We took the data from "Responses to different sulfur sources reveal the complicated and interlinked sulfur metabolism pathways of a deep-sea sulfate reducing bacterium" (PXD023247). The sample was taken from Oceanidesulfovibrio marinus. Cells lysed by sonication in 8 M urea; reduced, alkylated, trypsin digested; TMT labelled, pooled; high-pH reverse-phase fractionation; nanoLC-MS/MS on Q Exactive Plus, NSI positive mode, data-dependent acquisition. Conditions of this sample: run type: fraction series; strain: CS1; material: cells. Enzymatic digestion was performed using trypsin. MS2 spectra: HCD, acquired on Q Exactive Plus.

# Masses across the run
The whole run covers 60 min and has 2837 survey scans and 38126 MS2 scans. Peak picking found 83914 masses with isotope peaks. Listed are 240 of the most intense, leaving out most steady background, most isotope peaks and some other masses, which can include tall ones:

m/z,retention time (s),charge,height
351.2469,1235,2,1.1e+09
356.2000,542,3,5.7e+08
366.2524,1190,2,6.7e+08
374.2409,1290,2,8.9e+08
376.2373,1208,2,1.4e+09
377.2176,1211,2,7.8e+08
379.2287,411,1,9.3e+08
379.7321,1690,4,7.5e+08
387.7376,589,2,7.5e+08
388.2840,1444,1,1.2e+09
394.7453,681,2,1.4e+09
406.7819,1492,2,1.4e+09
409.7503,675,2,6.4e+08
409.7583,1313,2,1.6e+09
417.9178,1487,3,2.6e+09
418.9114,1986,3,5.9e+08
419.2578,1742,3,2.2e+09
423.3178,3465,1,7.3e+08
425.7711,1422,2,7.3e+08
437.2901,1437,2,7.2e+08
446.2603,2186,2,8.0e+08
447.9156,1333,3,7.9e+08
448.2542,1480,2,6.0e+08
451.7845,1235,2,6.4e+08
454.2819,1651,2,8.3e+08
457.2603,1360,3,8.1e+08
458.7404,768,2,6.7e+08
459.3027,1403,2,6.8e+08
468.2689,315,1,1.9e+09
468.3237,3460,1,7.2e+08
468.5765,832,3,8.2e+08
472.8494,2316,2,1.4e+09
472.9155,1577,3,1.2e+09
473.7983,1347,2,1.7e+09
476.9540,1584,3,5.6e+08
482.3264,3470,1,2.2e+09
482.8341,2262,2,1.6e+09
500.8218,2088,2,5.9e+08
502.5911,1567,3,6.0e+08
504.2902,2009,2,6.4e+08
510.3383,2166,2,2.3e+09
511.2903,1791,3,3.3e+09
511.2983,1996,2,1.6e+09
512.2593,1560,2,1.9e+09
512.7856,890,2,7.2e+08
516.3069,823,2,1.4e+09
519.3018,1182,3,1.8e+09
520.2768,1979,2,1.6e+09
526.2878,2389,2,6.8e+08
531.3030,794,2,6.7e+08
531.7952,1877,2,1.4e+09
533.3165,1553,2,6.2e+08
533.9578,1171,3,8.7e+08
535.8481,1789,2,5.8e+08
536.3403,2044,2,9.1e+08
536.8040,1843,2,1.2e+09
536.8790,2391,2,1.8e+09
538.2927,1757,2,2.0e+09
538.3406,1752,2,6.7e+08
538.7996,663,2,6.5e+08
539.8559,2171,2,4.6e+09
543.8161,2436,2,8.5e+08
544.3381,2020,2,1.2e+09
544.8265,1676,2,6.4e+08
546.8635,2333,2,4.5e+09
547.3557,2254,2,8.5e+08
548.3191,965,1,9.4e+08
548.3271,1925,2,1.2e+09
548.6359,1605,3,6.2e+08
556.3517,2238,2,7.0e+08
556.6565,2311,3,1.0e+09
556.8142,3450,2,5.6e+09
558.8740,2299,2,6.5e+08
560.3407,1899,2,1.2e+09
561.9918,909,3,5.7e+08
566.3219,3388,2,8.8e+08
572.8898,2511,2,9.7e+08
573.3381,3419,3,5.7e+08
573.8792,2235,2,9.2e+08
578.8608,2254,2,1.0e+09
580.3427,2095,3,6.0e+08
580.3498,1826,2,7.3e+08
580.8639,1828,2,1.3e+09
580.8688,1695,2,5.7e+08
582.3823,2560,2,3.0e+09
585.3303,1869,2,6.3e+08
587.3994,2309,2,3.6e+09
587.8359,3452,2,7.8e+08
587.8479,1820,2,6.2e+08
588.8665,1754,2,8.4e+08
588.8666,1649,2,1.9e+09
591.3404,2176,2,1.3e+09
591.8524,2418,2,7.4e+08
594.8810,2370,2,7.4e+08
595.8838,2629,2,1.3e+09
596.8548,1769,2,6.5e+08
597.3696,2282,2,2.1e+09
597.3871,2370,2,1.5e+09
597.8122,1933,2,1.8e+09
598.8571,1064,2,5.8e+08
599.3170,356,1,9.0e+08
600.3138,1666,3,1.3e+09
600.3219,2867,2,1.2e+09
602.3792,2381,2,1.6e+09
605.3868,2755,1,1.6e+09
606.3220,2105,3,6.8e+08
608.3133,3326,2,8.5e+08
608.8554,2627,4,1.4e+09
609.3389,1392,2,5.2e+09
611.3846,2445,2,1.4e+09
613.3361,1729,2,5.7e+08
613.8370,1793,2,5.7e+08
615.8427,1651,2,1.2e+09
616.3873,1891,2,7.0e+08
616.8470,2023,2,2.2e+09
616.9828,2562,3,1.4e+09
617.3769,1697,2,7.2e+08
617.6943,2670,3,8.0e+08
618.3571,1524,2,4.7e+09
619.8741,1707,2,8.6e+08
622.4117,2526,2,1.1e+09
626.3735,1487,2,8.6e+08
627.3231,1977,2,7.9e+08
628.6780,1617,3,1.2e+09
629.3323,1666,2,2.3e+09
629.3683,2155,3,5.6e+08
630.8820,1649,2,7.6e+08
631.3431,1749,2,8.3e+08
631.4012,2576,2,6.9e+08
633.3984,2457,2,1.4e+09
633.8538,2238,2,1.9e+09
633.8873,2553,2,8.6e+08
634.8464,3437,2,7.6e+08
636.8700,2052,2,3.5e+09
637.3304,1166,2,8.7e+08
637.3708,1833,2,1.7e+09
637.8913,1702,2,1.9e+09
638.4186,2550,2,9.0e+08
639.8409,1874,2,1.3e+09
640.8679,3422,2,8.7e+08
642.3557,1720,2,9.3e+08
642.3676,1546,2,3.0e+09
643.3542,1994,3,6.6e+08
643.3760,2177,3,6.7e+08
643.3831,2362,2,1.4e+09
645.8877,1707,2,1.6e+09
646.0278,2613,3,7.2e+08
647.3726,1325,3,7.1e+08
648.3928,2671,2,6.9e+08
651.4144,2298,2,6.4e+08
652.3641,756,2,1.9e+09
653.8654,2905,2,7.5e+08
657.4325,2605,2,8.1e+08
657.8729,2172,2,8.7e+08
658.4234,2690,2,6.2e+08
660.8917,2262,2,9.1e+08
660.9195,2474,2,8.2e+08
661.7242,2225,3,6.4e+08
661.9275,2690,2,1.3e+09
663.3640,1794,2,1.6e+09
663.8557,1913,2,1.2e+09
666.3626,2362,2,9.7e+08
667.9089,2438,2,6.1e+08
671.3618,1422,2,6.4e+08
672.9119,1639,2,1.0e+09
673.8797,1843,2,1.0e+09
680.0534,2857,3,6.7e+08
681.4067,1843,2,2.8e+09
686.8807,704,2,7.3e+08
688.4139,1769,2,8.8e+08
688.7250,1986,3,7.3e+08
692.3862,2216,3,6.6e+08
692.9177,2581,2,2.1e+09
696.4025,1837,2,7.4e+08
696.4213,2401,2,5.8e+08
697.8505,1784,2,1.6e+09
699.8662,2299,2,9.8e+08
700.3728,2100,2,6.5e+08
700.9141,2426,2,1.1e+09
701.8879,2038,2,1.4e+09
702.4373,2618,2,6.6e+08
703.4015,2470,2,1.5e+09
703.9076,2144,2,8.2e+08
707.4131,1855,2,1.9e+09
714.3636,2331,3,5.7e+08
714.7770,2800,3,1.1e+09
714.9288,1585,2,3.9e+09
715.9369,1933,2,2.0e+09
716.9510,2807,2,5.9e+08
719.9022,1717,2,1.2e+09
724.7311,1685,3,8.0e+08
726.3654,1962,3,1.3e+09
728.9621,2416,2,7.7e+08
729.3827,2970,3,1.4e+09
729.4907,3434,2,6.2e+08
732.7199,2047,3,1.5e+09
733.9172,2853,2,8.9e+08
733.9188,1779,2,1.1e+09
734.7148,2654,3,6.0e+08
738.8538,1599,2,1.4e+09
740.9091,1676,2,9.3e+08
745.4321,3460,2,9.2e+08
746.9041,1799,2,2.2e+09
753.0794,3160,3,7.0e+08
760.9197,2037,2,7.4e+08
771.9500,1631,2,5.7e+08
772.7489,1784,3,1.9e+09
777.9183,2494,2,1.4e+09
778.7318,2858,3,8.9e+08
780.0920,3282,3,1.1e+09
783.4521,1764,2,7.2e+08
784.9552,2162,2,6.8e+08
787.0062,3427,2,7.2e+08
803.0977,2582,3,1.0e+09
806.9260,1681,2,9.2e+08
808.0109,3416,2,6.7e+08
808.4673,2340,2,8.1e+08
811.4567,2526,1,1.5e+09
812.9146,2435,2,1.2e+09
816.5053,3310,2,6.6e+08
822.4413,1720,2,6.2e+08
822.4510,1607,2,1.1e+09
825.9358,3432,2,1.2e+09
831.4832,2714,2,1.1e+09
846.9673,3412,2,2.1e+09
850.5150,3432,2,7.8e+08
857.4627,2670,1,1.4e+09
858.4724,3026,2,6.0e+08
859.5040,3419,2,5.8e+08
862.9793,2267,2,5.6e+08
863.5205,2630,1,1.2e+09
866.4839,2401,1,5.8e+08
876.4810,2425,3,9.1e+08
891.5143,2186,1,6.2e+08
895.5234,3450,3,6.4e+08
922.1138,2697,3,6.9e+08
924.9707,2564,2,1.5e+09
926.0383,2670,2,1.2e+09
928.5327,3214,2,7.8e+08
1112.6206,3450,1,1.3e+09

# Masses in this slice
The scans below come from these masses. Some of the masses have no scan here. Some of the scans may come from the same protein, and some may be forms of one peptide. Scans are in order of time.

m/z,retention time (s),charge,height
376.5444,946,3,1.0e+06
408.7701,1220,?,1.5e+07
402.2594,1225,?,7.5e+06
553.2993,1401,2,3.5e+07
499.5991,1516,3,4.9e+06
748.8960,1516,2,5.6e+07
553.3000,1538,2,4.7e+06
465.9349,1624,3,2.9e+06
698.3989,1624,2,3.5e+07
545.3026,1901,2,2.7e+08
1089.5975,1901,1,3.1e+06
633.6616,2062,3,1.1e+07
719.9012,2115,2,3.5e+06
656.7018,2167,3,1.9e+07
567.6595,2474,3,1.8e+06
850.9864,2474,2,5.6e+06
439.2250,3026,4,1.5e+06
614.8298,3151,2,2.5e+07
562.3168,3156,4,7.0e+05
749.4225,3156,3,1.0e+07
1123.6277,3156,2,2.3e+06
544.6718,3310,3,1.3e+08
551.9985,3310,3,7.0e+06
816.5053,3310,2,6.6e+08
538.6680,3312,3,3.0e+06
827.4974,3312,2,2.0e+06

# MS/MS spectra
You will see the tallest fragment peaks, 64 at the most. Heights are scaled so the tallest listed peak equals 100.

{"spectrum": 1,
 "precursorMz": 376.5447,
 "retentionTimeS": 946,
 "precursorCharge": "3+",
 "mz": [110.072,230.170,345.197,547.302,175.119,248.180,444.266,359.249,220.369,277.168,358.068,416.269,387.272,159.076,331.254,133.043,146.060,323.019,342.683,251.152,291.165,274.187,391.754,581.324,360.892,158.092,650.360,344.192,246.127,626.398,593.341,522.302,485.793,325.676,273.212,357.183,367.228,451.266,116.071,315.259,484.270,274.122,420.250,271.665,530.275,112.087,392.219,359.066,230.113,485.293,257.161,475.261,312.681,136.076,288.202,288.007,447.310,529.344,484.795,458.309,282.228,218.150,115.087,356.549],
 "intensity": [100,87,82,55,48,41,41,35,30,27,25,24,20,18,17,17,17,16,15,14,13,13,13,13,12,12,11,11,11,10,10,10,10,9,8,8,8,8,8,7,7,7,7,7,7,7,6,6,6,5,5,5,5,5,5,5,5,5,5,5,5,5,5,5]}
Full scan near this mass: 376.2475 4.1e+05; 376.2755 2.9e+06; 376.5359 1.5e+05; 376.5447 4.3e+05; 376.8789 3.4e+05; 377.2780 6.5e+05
Candidate: (+229.16)-DVHC(+57.02)IVR - very strong, 99%
Fragment matches: 110.07 (immonium H) | 112.09 (immonium R-17) | 133.04 (immonium C(cam)) | 158.09 (y1-17) | 175.12 (y1) | 230.17 (tag ion) | 246.13 (C(+57.02)I-28 internal) | 257.16 (y2-17) | 274.12 (C(+57.02)I internal) | 274.19 (y2) | 291.17 (b3^2) | 342.68 (y5^2) | 345.20 (b1) | 387.27 (y3) | 392.22 (y6^2) | 416.27 (a2) | 444.27 (b2) | 530.28 (y4-17) | 547.30 (y4) | 581.32 (b3)

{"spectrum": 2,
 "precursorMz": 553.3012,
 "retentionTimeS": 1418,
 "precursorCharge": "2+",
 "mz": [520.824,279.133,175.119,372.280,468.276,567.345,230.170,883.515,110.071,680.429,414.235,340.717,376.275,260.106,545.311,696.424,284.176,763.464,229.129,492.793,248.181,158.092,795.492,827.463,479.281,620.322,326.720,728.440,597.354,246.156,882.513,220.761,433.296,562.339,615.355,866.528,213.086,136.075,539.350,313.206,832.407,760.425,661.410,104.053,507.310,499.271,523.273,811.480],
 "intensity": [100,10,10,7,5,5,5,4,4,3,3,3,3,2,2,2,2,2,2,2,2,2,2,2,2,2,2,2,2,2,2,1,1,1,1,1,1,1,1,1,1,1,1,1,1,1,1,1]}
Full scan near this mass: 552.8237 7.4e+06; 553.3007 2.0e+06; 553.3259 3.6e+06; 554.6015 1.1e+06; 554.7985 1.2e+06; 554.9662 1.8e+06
Candidate: (+229.16)-THVIM(+15.99)PY - strong, 95%
Fragment matches: 104.05 (immonium M) | 110.07 (immonium H) | 136.08 (immonium Y) | 230.17 (tag ion) | 279.13 (y2) | 340.72 (b4^2) | 414.24 (b5^2) | 468.28 (b2) | 539.35 (a3) | 567.35 (b3) | 680.43 (b4) | 763.46 (b5-64) | 827.46 (b5)

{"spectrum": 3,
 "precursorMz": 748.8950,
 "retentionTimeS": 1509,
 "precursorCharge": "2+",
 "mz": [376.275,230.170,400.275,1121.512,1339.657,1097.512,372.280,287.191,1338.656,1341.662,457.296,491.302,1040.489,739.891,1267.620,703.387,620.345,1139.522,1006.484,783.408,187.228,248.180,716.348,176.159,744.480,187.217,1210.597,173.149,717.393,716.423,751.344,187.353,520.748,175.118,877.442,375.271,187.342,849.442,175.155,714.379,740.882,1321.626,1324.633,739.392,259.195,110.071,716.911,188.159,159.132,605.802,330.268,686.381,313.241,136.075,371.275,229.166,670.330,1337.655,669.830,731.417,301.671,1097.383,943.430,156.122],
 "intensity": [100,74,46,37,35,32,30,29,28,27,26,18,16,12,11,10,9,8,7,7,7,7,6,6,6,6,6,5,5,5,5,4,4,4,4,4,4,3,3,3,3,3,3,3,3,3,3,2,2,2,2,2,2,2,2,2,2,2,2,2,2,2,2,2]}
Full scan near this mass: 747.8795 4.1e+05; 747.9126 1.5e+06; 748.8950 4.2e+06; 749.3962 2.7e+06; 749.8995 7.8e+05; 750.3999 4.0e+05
Candidate: (+229.16)-GIGPC(+57.02)YEDK(+229.16) - very strong, 99%
Fragment matches: 136.08 (immonium Y) | 230.17 (tag ion) | 259.20 (a1) | 287.19 (b1) | 372.28 (a2) | 376.28 (y1) | 400.28 (b2) | 457.30 (b3) | 491.30 (y2) | 520.75 (y6^2) | 605.80 (y8^2) | 620.35 (y3) | 686.38 (a5) | 714.38 (b5) | 739.89 (parent-18^2) | 783.41 (y4) | 849.44 (a6) | 877.44 (b6) | 943.43 (y5) | 1006.48 (b7) | 1040.49 (y6) | 1097.51 (y7) | 1121.51 (b8) | 1210.60 (y8)

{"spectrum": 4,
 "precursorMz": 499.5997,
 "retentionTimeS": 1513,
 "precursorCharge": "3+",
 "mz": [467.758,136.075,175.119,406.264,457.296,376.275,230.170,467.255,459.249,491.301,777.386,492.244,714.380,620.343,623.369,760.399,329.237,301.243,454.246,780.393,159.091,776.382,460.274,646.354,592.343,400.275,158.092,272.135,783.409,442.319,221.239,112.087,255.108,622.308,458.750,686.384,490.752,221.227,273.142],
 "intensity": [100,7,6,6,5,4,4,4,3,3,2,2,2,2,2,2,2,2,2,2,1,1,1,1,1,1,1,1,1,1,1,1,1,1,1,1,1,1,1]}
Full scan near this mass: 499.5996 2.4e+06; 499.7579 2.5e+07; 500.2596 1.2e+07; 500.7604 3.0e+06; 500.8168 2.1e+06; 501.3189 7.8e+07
Same neutral mass as scan 3, in a different charge state and at about the same time. Shared peaks include scan 3's b2, b3, b5, y1, y2, y3 and y4.
Candidate: (+229.16)-GIGPC(+57.02)YEDK(+229.16) - strong, 90%
Fragment matches: 136.08 (immonium Y) | 230.17 (tag ion) | 376.28 (y1) | 400.28 (b2) | 457.30 (b3) | 491.30 (y2) | 620.34 (y3) | 686.38 (a5) | 714.38 (b5) | 783.41 (y4)

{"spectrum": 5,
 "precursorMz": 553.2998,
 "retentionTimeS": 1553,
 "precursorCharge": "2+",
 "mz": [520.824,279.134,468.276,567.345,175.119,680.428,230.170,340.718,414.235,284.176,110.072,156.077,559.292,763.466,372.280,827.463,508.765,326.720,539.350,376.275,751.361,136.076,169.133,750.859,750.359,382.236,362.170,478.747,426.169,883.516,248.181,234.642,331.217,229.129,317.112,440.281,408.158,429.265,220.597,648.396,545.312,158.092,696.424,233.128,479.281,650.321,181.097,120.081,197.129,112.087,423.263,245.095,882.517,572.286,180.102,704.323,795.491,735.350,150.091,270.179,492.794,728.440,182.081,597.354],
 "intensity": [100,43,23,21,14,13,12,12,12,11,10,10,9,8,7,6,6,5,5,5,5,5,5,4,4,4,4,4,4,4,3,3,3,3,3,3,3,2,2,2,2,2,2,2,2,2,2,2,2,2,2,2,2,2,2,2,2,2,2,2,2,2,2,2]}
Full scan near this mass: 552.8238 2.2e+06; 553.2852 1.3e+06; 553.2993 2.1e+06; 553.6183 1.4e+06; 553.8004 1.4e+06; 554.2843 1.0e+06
The same precursor as scan 2, but 2 min later. Shared peaks include that scan's b2, b3, b4, b4^2, b5, b5^2 and y2.
Candidate: (+229.16)-THVIM(+15.99)PY - very strong, 99%
Fragment matches: 110.07 (immonium H) | 136.08 (immonium Y) | 182.08 (y1) | 230.17 (tag ion) | 279.13 (y2) | 331.22 (b1) | 340.72 (b4^2) | 362.17 (y3-64) | 408.16 (y3-18) | 414.24 (b5^2) | 426.17 (y3) | 440.28 (a2) | 468.28 (b2) | 539.35 (a3) | 567.35 (b3) | 680.43 (b4) | 763.47 (b5-64) | 827.46 (b5)

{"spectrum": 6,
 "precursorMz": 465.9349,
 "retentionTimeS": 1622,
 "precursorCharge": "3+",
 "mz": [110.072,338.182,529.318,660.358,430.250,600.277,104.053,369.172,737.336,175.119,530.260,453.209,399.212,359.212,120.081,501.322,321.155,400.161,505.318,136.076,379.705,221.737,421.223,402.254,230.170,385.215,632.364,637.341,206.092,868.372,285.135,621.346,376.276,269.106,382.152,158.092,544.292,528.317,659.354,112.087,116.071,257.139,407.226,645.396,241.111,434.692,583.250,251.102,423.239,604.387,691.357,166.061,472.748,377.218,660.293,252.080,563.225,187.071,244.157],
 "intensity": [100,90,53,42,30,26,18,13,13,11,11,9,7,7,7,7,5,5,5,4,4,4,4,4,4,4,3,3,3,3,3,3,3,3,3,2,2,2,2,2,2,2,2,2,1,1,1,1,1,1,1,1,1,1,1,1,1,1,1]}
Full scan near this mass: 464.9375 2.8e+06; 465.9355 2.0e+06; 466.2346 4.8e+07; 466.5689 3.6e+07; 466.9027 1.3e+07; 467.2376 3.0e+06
Candidate: (+229.16)-EQGFTVEK(+229.16) - strong, 90%
Fragment matches: 120.08 (immonium F) | 230.17 (tag ion) | 244.16 (y2-18^2) | 359.21 (b1) | 376.28 (y1) | 505.32 (y2) | 544.29 (b3) | 604.39 (y3) | 691.36 (b4)
Apparently also in the isolation window: (+229.16)-EAVMHFDYR/3 at m/z 466.23, with 175.12 (y1) | 338.18 (y2) | 430.25 (b2) | 453.21 (y3) | 529.32 (b3) | 600.28 (y4) | 660.36 (b4) | 737.34 (y5) | 868.37 (y6)

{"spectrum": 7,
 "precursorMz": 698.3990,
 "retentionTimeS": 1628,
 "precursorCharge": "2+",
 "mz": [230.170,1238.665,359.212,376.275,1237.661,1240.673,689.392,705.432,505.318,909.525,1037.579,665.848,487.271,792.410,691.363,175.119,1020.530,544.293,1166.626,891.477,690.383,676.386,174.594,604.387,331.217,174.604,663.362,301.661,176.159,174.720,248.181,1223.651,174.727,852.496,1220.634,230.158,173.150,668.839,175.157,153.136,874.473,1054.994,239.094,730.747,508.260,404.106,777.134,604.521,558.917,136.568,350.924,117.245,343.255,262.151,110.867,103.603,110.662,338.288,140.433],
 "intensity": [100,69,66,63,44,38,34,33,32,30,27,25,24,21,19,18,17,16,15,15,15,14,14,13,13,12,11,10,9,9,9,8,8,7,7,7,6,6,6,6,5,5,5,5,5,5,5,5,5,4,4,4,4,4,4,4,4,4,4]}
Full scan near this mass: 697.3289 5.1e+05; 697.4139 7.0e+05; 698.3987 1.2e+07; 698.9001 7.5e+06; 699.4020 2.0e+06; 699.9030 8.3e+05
The same neutral mass as scan 6, at another charge and at about the same time. The peaks in common include scan 6's b1, b3, b4, y1, y2 and y3.
Candidate: (+229.16)-EQGFTVEK(+229.16) - very strong, 99%
Fragment matches: 230.17 (tag ion) | 331.22 (a1) | 359.21 (b1) | 376.28 (y1) | 487.27 (b2) | 505.32 (y2) | 544.29 (b3) | 604.39 (y3) | 663.36 (a4) | 689.39 (parent-18^2) | 691.36 (b4) | 705.43 (y4) | 792.41 (b5) | 852.50 (y5) | 891.48 (b6) | 909.53 (y6) | 1037.58 (y7)

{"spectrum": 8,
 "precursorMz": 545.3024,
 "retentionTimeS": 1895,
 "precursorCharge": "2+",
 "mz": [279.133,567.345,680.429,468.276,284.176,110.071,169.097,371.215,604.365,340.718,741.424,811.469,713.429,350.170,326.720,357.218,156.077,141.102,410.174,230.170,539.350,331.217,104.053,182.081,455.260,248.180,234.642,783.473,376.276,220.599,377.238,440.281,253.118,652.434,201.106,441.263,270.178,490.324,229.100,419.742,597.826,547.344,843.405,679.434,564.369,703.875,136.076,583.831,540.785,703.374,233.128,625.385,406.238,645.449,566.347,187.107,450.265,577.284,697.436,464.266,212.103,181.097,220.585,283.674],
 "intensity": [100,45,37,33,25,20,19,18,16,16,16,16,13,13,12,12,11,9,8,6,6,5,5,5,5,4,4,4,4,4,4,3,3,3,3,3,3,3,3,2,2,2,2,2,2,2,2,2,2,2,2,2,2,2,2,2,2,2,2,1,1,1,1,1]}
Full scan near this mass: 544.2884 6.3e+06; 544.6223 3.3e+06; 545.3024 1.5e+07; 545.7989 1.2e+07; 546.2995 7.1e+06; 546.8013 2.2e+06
Against scan 5, the neutral mass is about 15.99 Da lighter. Recurring here: that scan's b1, b2, b3, b4, b4^2, y1 and y2. Shifted by that mass, divided by the ion's charge: that scan's b5 to 811.47, b5^2 to 406.24, y3 to 410.17.
Candidate: (+229.16)-THVIMPY - very strong, 98%
Fragment matches: 104.05 (immonium M) | 110.07 (immonium H) | 136.08 (immonium Y) | 182.08 (y1) | 201.11 (MP-28 internal) | 229.10 (MP internal) | 230.17 (tag ion) | 279.13 (y2) | 331.22 (b1) | 340.72 (b4^2) | 406.24 (b5^2) | 410.17 (y3) | 440.28 (a2) | 450.27 (b2-18) | 468.28 (b2) | 539.35 (a3) | 567.35 (b3) | 652.43 (a4) | 680.43 (b4) | 783.47 (a5) | 811.47 (b5)

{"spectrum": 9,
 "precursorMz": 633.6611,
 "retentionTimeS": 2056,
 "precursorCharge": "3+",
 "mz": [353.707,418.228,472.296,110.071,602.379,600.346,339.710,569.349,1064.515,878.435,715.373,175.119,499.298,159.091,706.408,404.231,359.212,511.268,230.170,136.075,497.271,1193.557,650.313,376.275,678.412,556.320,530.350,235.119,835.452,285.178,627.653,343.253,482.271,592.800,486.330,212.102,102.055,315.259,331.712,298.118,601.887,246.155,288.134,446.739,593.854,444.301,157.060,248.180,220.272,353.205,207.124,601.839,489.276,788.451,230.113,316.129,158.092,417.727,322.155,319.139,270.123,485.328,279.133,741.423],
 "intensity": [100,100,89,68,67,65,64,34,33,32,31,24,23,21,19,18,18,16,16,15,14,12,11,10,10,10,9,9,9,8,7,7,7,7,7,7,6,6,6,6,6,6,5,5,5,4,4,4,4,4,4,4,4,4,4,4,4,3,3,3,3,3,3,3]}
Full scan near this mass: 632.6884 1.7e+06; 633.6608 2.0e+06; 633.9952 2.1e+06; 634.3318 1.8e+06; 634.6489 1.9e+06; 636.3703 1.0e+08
Candidate: (+229.16)-ELPHEWYDTPNIR - very strong, 99%
Fragment matches: 102.06 (immonium E) | 110.07 (immonium H) | 136.08 (immonium Y) | 158.09 (y1-17) | 159.09 (immonium W) | 175.12 (y1) | 207.12 (PH-28 internal) | 212.10 (PN internal) | 230.17 (tag ion) | 235.12 (PH internal) | 288.13 (EW-28 internal) | 298.12 (EW-18 internal) | 316.13 (EW internal) | 353.71 (b4^2) | 359.21 (b1) | 418.23 (b5^2) | 444.30 (a2) | 472.30 (b2) | 482.27 (y4-17) | 499.30 (y4) | 511.27 (b6^2) | 569.35 (b3) | 592.80 (b7^2) | 600.35 (y5) | 627.65 (parent-18^3) | 650.31 (b8^2) | 678.41 (a4) | 706.41 (b4) | 715.37 (y6) | 835.45 (b5) | 878.44 (y7) | 1064.52 (y8) | 1193.56 (y9)

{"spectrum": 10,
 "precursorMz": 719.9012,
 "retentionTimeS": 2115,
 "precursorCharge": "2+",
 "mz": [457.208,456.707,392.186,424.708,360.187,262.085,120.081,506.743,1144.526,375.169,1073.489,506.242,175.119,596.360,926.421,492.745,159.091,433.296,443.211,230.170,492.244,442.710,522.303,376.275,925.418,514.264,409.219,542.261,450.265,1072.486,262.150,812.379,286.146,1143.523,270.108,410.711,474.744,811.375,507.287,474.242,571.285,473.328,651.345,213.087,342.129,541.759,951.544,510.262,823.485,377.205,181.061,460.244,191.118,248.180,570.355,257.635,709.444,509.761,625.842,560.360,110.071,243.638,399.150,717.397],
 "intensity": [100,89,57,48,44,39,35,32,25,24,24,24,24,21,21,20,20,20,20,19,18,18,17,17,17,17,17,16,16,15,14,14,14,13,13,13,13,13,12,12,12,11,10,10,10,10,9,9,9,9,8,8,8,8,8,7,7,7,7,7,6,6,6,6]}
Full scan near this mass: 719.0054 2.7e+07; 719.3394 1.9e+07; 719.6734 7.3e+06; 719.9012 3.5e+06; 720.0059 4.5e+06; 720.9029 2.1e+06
Candidate: NM(+15.99)LLQNLYGK(+229.16) - strong, 90%
Fragment matches: 230.17 (tag ion) | 262.09 (b2) | 375.17 (b3) | 376.28 (y1) | 433.30 (y2) | 596.36 (y3) | 709.44 (y4) | 823.49 (y5) | 951.54 (y6)

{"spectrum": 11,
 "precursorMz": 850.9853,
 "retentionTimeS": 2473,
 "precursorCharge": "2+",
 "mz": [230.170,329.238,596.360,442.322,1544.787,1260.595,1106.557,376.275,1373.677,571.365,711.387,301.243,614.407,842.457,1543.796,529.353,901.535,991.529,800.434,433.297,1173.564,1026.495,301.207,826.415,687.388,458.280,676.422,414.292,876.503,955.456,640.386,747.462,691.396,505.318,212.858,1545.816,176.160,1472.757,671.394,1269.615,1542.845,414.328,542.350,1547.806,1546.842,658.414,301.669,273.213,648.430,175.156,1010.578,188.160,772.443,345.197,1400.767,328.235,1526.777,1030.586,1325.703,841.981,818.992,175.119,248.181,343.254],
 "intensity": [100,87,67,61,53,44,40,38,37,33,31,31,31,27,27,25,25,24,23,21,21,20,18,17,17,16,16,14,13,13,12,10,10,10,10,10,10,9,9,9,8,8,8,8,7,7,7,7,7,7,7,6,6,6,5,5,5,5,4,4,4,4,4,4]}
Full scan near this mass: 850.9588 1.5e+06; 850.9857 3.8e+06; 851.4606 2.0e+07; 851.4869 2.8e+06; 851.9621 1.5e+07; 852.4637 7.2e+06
Candidate: (+229.16)-ALQEEPLWEK(+229.16) - very strong, 99%
Fragment matches: 230.17 (tag ion) | 273.21 (a1) | 301.21 (b1) | 376.28 (y1) | 414.29 (b2) | 505.32 (y2) | 542.35 (b3) | 671.39 (b4) | 691.40 (y3) | 772.44 (a5) | 800.43 (b5) | 841.98 (parent-18^2) | 901.54 (y5) | 1010.58 (b7) | 1030.59 (y6) | 1325.70 (b9) | 1400.77 (y9)

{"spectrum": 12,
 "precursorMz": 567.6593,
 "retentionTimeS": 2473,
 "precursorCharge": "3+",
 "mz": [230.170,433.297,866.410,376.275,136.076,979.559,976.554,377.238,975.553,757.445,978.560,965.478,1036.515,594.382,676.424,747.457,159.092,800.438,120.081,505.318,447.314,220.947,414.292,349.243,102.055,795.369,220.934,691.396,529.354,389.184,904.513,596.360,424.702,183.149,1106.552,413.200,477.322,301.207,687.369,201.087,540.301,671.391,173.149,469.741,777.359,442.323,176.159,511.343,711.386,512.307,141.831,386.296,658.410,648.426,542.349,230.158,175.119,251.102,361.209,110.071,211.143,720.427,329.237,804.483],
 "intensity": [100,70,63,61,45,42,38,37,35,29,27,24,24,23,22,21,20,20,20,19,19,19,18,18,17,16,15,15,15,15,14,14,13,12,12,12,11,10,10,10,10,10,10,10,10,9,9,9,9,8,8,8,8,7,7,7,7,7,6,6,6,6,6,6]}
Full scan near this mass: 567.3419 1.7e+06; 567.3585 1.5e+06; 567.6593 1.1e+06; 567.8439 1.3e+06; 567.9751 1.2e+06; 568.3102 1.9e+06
The same neutral mass as scan 11, in a different charge state and at about the same time. The peaks in common include that scan's b1, b2, b3, b4, b5, y1, y2 and y3.
Candidate: (+229.16)-ALQEEPLWEK(+229.16) - very strong, 99%
Fragment matches: 102.06 (immonium E) | 159.09 (immonium W) | 230.17 (tag ion) | 301.21 (b1) | 376.28 (y1) | 386.30 (a2) | 414.29 (b2) | 505.32 (y2) | 542.35 (b3) | 671.39 (b4) | 691.40 (y3) | 800.44 (b5) | 804.48 (y4)

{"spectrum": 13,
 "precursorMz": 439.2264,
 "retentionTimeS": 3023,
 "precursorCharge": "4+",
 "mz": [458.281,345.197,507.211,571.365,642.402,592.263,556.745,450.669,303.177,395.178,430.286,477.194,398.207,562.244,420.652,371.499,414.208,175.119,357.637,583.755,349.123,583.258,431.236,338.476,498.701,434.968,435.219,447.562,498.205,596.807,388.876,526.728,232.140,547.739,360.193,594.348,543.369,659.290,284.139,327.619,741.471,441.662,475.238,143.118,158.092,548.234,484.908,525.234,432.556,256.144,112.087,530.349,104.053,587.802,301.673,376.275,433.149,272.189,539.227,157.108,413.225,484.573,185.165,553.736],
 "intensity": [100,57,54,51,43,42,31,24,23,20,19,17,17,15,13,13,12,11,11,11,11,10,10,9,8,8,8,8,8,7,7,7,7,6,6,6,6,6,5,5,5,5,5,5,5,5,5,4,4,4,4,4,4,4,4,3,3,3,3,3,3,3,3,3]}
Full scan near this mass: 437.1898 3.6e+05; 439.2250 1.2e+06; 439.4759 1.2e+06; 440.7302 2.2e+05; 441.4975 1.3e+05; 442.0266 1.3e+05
Candidate: no reliable match

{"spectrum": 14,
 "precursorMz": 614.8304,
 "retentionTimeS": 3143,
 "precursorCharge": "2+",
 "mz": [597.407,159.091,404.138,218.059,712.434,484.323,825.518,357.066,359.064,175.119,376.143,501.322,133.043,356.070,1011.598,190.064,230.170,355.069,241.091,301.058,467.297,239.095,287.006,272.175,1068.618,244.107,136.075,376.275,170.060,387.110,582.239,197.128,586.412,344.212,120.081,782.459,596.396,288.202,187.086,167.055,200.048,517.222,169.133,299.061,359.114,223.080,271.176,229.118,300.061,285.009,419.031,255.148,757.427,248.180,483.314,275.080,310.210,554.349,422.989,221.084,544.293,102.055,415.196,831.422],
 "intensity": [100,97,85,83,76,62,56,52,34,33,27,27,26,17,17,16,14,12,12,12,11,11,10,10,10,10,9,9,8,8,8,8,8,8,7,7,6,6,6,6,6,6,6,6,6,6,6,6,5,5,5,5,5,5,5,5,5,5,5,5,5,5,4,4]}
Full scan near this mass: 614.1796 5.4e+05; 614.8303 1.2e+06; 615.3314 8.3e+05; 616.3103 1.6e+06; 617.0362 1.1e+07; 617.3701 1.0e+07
Candidate: C(+57.02)GWLDLPVLR - very strong, 99%
Fragment matches: 133.04 (a1) | 159.09 (immonium W) | 169.13 (PV-28 internal) | 175.12 (y1) | 190.06 (a2) | 197.13 (PV internal) | 200.05 (b2-18) | 218.06 (b2) | 229.12 (LD internal) | 244.11 (GW internal) | 271.18 (y2-17) | 288.20 (y2) | 310.21 (LPV internal) | 376.14 (a3) | 404.14 (b3) | 415.20 (WLD internal) | 467.30 (y4-17) | 484.32 (y4) | 517.22 (b4) | 597.41 (y5) | 712.43 (y6) | 825.52 (y7) | 1011.60 (y8) | 1068.62 (y9)

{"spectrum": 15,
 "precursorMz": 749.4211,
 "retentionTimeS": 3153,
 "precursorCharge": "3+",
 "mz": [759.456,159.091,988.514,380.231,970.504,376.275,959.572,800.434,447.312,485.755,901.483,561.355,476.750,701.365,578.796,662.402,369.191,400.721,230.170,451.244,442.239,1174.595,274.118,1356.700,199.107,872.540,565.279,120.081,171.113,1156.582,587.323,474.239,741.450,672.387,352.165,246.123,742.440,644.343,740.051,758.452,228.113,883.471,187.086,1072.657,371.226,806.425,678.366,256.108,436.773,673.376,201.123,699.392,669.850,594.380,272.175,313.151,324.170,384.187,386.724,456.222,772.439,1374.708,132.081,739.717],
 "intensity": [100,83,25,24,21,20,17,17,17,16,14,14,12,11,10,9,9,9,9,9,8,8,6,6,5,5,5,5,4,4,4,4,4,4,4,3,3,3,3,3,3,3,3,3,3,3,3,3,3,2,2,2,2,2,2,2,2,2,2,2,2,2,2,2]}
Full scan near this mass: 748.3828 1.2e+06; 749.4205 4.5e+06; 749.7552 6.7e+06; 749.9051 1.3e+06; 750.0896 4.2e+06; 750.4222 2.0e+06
Candidate: (+229.16)-EDIGGVTSWISLPTNAK(+229.16) - very strong, 99%
Fragment matches: 159.09 (immonium W) | 171.11 (IG internal) | 199.11 (PT internal) | 201.12 (VT internal) | 230.17 (tag ion) | 246.12 (SW-28 internal) | 256.11 (SW-18 internal) | 274.12 (SW internal) | 313.15 (PTN internal) | 371.23 (y5-18^2) | 376.28 (y1) | 380.23 (y5^2) | 384.19 (PTNA internal) | 436.77 (y6^2) | 447.31 (y2) | 474.24 (b2) | 561.36 (y3) | 587.32 (b3) | 644.34 (b4) | 662.40 (y4) | 673.38 (a5) | 701.37 (b5) | 741.45 (y5-18) | 759.46 (y5) | 772.44 (a6) | 800.43 (b6) | 872.54 (y6) | 883.47 (b7-18) | 901.48 (b7) | 959.57 (y7) | 970.50 (b8-18) | 988.51 (b8) | 1072.66 (y8) | 1156.58 (b9-18) | 1174.60 (b9) | 1356.70 (b11-18) | 1374.71 (b11)

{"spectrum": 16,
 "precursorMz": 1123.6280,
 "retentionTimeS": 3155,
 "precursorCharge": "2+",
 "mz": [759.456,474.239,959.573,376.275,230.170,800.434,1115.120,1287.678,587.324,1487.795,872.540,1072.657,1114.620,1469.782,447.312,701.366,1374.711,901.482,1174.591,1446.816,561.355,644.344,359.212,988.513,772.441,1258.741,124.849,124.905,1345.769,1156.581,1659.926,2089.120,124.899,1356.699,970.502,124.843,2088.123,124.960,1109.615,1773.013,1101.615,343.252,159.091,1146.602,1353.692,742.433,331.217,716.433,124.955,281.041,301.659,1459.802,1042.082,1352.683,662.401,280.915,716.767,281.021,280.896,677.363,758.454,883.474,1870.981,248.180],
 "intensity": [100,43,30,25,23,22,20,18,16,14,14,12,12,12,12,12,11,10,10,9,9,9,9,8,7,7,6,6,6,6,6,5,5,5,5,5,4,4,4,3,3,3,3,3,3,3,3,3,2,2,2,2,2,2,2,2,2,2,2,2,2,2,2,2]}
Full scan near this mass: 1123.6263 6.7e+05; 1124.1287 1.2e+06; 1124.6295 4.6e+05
Same neutral mass as scan 15, at another charge and at about the same time. Recurring here: that scan's y1, y2, y3, y4, y5, y6, y7 and y8.
Candidate: (+229.16)-EDIGGVTSWISLPTNAK(+229.16) - very strong, 99%
Fragment matches: 159.09 (immonium W) | 230.17 (tag ion) | 331.22 (a1) | 359.21 (b1) | 376.28 (y1) | 447.31 (y2) | 474.24 (b2) | 561.36 (y3) | 587.32 (b3) | 644.34 (b4) | 662.40 (y4) | 701.37 (b5) | 742.43 (y5-17) | 759.46 (y5) | 772.44 (a6) | 800.43 (b6) | 872.54 (y6) | 883.47 (b7-18) | 901.48 (b7) | 959.57 (y7) | 970.50 (b8-18) | 988.51 (b8) | 1072.66 (y8) | 1114.62 (parent-18^2) | 1115.12 (parent-17^2) | 1146.60 (a9) | 1156.58 (b9-18) | 1174.59 (b9) | 1258.74 (y9) | 1287.68 (b10) | 1345.77 (y10) | 1356.70 (b11-18) | 1374.71 (b11) | 1446.82 (y11) | 1459.80 (a12) | 1469.78 (b12-18) | 1487.80 (b12) | 1659.93 (y14) | 1773.01 (y15) | 1870.98 (b16)

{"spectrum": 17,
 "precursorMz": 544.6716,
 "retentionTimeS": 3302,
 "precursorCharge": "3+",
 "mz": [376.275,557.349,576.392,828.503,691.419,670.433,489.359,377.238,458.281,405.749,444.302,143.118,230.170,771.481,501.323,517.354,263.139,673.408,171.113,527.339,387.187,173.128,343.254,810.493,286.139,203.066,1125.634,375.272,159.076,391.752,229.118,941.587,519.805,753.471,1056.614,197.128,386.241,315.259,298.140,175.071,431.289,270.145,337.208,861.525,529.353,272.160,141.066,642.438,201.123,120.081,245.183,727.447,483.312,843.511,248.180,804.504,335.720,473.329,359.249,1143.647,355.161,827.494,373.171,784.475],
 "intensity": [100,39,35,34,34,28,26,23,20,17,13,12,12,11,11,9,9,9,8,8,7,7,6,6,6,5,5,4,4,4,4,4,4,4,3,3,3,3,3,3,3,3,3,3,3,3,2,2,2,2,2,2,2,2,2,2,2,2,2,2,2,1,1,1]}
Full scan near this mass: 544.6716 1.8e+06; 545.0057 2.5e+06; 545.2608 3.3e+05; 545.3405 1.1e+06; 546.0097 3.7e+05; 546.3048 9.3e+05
Candidate: (+229.16)-LDVLTGLDSIK(+229.16) - very strong, 99%
Fragment matches: 141.07 (TG-18 internal) | 143.12 (GL-28 internal) | 159.08 (TG internal) | 171.11 (GL internal) | 173.13 (SI-28 internal) | 175.07 (DS-28 internal) | 201.12 (SI internal) | 203.07 (DS internal) | 229.12 (LD internal) | 230.17 (tag ion) | 245.18 (y2^2) | 272.16 (LTG internal) | 286.14 (GLD internal) | 315.26 (a1) | 337.21 (y4-18^2) | 343.25 (b1) | 359.25 (y1-17) | 373.17 (GLDS internal) | 376.28 (y1) | 387.19 (TGLD internal) | 458.28 (b2) | 489.36 (y2) | 529.35 (a3) | 557.35 (b3) | 576.39 (y3) | 642.44 (a4) | 670.43 (b4) | 673.41 (y4-18) | 691.42 (y4) | 753.47 (b5-18) | 771.48 (b5) | 804.50 (y5) | 810.49 (b6-18) | 828.50 (b6) | 843.51 (y6-18) | 861.53 (y6) | 941.59 (b7) | 1056.61 (b8) | 1125.63 (b9-18) | 1143.65 (b9)

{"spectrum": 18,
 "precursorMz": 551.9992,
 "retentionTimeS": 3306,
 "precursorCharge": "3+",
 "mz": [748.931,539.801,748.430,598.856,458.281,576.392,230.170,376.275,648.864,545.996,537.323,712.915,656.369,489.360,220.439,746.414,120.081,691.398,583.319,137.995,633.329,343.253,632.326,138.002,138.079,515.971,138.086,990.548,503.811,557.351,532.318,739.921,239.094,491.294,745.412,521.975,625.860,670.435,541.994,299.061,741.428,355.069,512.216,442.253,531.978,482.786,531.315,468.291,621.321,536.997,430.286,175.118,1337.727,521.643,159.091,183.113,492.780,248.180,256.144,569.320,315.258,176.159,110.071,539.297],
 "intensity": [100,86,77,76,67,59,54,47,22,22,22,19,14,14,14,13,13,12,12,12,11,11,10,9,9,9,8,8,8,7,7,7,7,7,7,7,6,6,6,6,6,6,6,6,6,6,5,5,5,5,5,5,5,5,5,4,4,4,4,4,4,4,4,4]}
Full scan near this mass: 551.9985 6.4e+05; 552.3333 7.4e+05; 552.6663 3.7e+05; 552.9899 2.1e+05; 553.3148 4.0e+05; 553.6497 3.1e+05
Against scan 17, the neutral mass is about 21.98 Da heavier. Shared peaks include that scan's b1, b2, b3, b4, y1, y2 and y3.
Candidate: (+229.16)-LDVLTGLDSIK(+229.16), carrying a sodium ion in place of a proton (+21.982 Da) at an undetermined site - strong, 90%
Fragment matches: 230.17 (tag ion) | 315.26 (a1) | 343.25 (b1) | 376.28 (y1) | 430.29 (a2) | 442.25 (y6^2) | 458.28 (b2) | 489.36 (y2) | 492.78 (y7^2) | 546.00 (parent-18^3) | 557.35 (b3) | 576.39 (y3) | 598.86 (y9^2) | 656.37 (y10^2) | 670.44 (b4)

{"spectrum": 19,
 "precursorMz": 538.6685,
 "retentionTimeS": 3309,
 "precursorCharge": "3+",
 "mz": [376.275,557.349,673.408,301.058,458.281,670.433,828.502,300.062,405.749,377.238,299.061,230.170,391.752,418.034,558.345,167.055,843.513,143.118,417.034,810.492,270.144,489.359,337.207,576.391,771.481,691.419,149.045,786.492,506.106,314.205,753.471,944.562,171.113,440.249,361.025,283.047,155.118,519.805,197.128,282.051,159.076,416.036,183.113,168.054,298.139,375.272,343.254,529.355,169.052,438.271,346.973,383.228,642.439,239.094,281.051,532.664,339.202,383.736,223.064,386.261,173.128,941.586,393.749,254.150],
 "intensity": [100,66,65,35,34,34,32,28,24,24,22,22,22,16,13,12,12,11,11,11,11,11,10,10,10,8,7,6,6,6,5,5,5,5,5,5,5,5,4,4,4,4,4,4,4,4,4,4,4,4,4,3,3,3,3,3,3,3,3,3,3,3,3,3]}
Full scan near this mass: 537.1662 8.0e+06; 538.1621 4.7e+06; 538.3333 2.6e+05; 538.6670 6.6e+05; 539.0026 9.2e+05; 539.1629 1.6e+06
Relative to scan 17, the neutral mass is about 18.01 Da lighter. Shared peaks include scan 17's b3, b4, b5, b6, b7, y1, y2 and y3. Shifted by that mass: scan 17's y4 to 673.41, y5 to 786.49, y6 to 843.51.
Candidate: (+229.16)-LDVLTGLD(-18.01)SIK(+229.16) - strong, 90%
Fragment matches: 143.12 (GL-28 internal) | 159.08 (TG internal) | 171.11 (GL internal) | 230.17 (tag ion) | 298.14 (LD(-18.01)S internal) | 314.21 (VLT internal) | 337.21 (y4^2) | 343.25 (b1) | 376.28 (y1) | 393.75 (y5^2) | 458.28 (b2) | 489.36 (y2) | 529.36 (a3) | 532.66 (parent-18^3) | 557.35 (b3) | 576.39 (y3) | 642.44 (a4) | 670.43 (b4) | 673.41 (y4) | 753.47 (b5-18) | 771.48 (b5) | 786.49 (y5) | 810.49 (b6-18) | 828.50 (b6) | 843.51 (y6) | 941.59 (b7) | 944.56 (y7)

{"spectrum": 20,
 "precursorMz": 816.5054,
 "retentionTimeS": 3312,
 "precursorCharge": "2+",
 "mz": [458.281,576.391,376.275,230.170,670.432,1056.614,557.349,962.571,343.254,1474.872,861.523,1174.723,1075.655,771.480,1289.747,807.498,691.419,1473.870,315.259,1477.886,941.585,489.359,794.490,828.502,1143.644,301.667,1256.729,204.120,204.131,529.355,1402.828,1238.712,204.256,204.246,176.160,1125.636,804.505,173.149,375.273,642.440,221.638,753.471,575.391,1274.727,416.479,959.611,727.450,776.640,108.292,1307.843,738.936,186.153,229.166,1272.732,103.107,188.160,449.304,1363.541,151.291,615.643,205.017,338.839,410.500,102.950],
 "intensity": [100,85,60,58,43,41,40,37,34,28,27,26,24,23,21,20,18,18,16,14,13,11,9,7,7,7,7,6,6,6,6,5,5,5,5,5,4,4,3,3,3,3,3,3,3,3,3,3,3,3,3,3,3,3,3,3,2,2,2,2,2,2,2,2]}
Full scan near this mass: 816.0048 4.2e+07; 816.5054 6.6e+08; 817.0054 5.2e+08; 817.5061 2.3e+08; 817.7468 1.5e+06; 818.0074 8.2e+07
The same neutral mass as scan 17, in a different charge state and at about the same time. Shared peaks include scan 17's b8, b9, y1, y2, y3, y4, y5 and y6.
Candidate: (+229.16)-LDVLTGLDSIK(+229.16) - very strong, 99%
Fragment matches: 230.17 (tag ion) | 315.26 (a1) | 343.25 (b1) | 376.28 (y1) | 458.28 (b2) | 489.36 (y2) | 529.36 (a3) | 557.35 (b3) | 576.39 (y3) | 642.44 (a4) | 670.43 (b4) | 691.42 (y4) | 753.47 (b5-18) | 771.48 (b5) | 804.51 (y5) | 807.50 (parent-18^2) | 828.50 (b6) | 861.52 (y6) | 941.59 (b7) | 962.57 (y7) | 1056.61 (b8) | 1075.66 (y8) | 1125.64 (b9-18) | 1143.64 (b9) | 1174.72 (y9) | 1238.71 (b10-18) | 1256.73 (b10) | 1272.73 (y10-17) | 1289.75 (y10)

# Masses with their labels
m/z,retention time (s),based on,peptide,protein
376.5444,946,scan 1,(+229.16)-DVHC(+57.02)IVR,purA
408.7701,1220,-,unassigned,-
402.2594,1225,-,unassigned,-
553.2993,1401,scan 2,(+229.16)-THVIM(+15.99)PY,purA
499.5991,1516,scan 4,(+229.16)-GIGPC(+57.02)YEDK(+229.16),purA
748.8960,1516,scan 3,(+229.16)-GIGPC(+57.02)YEDK(+229.16),purA
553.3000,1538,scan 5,(+229.16)-THVIM(+15.99)PY,purA
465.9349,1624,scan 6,(+229.16)-EQGFTVEK(+229.16),metW
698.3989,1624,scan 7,(+229.16)-EQGFTVEK(+229.16),metW
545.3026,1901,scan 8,(+229.16)-THVIMPY,purA
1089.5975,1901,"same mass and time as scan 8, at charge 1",(+229.16)-THVIMPY,purA
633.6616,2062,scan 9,(+229.16)-ELPHEWYDTPNIR,metW
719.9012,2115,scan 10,NM(+15.99)LLQNLYGK(+229.16),purA
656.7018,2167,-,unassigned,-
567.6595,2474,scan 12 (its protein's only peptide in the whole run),(+229.16)-ALQEEPLWEK(+229.16),Glycosyltransferase family 2 protein (A0ABX6NI99) (rests on one peptide)
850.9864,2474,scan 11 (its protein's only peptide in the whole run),(+229.16)-ALQEEPLWEK(+229.16),Glycosyltransferase family 2 protein (A0ABX6NI99) (rests on one peptide)
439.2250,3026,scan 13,unassigned,-
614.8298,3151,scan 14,C(+57.02)GWLDLPVLR,purA
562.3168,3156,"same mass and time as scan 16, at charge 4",(+229.16)-EDIGGVTSWISLPTNAK(+229.16),purA
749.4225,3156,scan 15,(+229.16)-EDIGGVTSWISLPTNAK(+229.16),purA
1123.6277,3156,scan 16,(+229.16)-EDIGGVTSWISLPTNAK(+229.16),purA
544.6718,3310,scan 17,(+229.16)-LDVLTGLDSIK(+229.16),purA
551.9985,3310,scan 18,"(+229.16)-LDVLTGLDSIK(+229.16), carrying a sodium ion in place of a proton (+21.982 Da) at an undetermined site",purA
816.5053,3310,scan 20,(+229.16)-LDVLTGLDSIK(+229.16),purA
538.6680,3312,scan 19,(+229.16)-LDVLTGLD(-18.01)SIK(+229.16),purA
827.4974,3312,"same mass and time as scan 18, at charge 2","(+229.16)-LDVLTGLDSIK(+229.16) plus a sodium ion in place of a proton (+21.982 Da), site not determined",purA

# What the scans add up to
- Scans 1, 2, 3, 4, 5, 8, 10, 14, 15, 16, 17, 18, 19 and 20: 7 peptides of Adenylosuccinate synthetase (purA, A0ABX6NJT5). These scans cover residues 26-32, 104-110, 134-142, 171-180, 309-318, 334-344 and 381-397 of its 427 residues.
- Scans 6, 7 and 9: 2 peptides of Methionine biosynthesis protein MetW (metW, A0ABX6NGH1). These scans cover residues 133-145 and 158-165 of its 200 residues.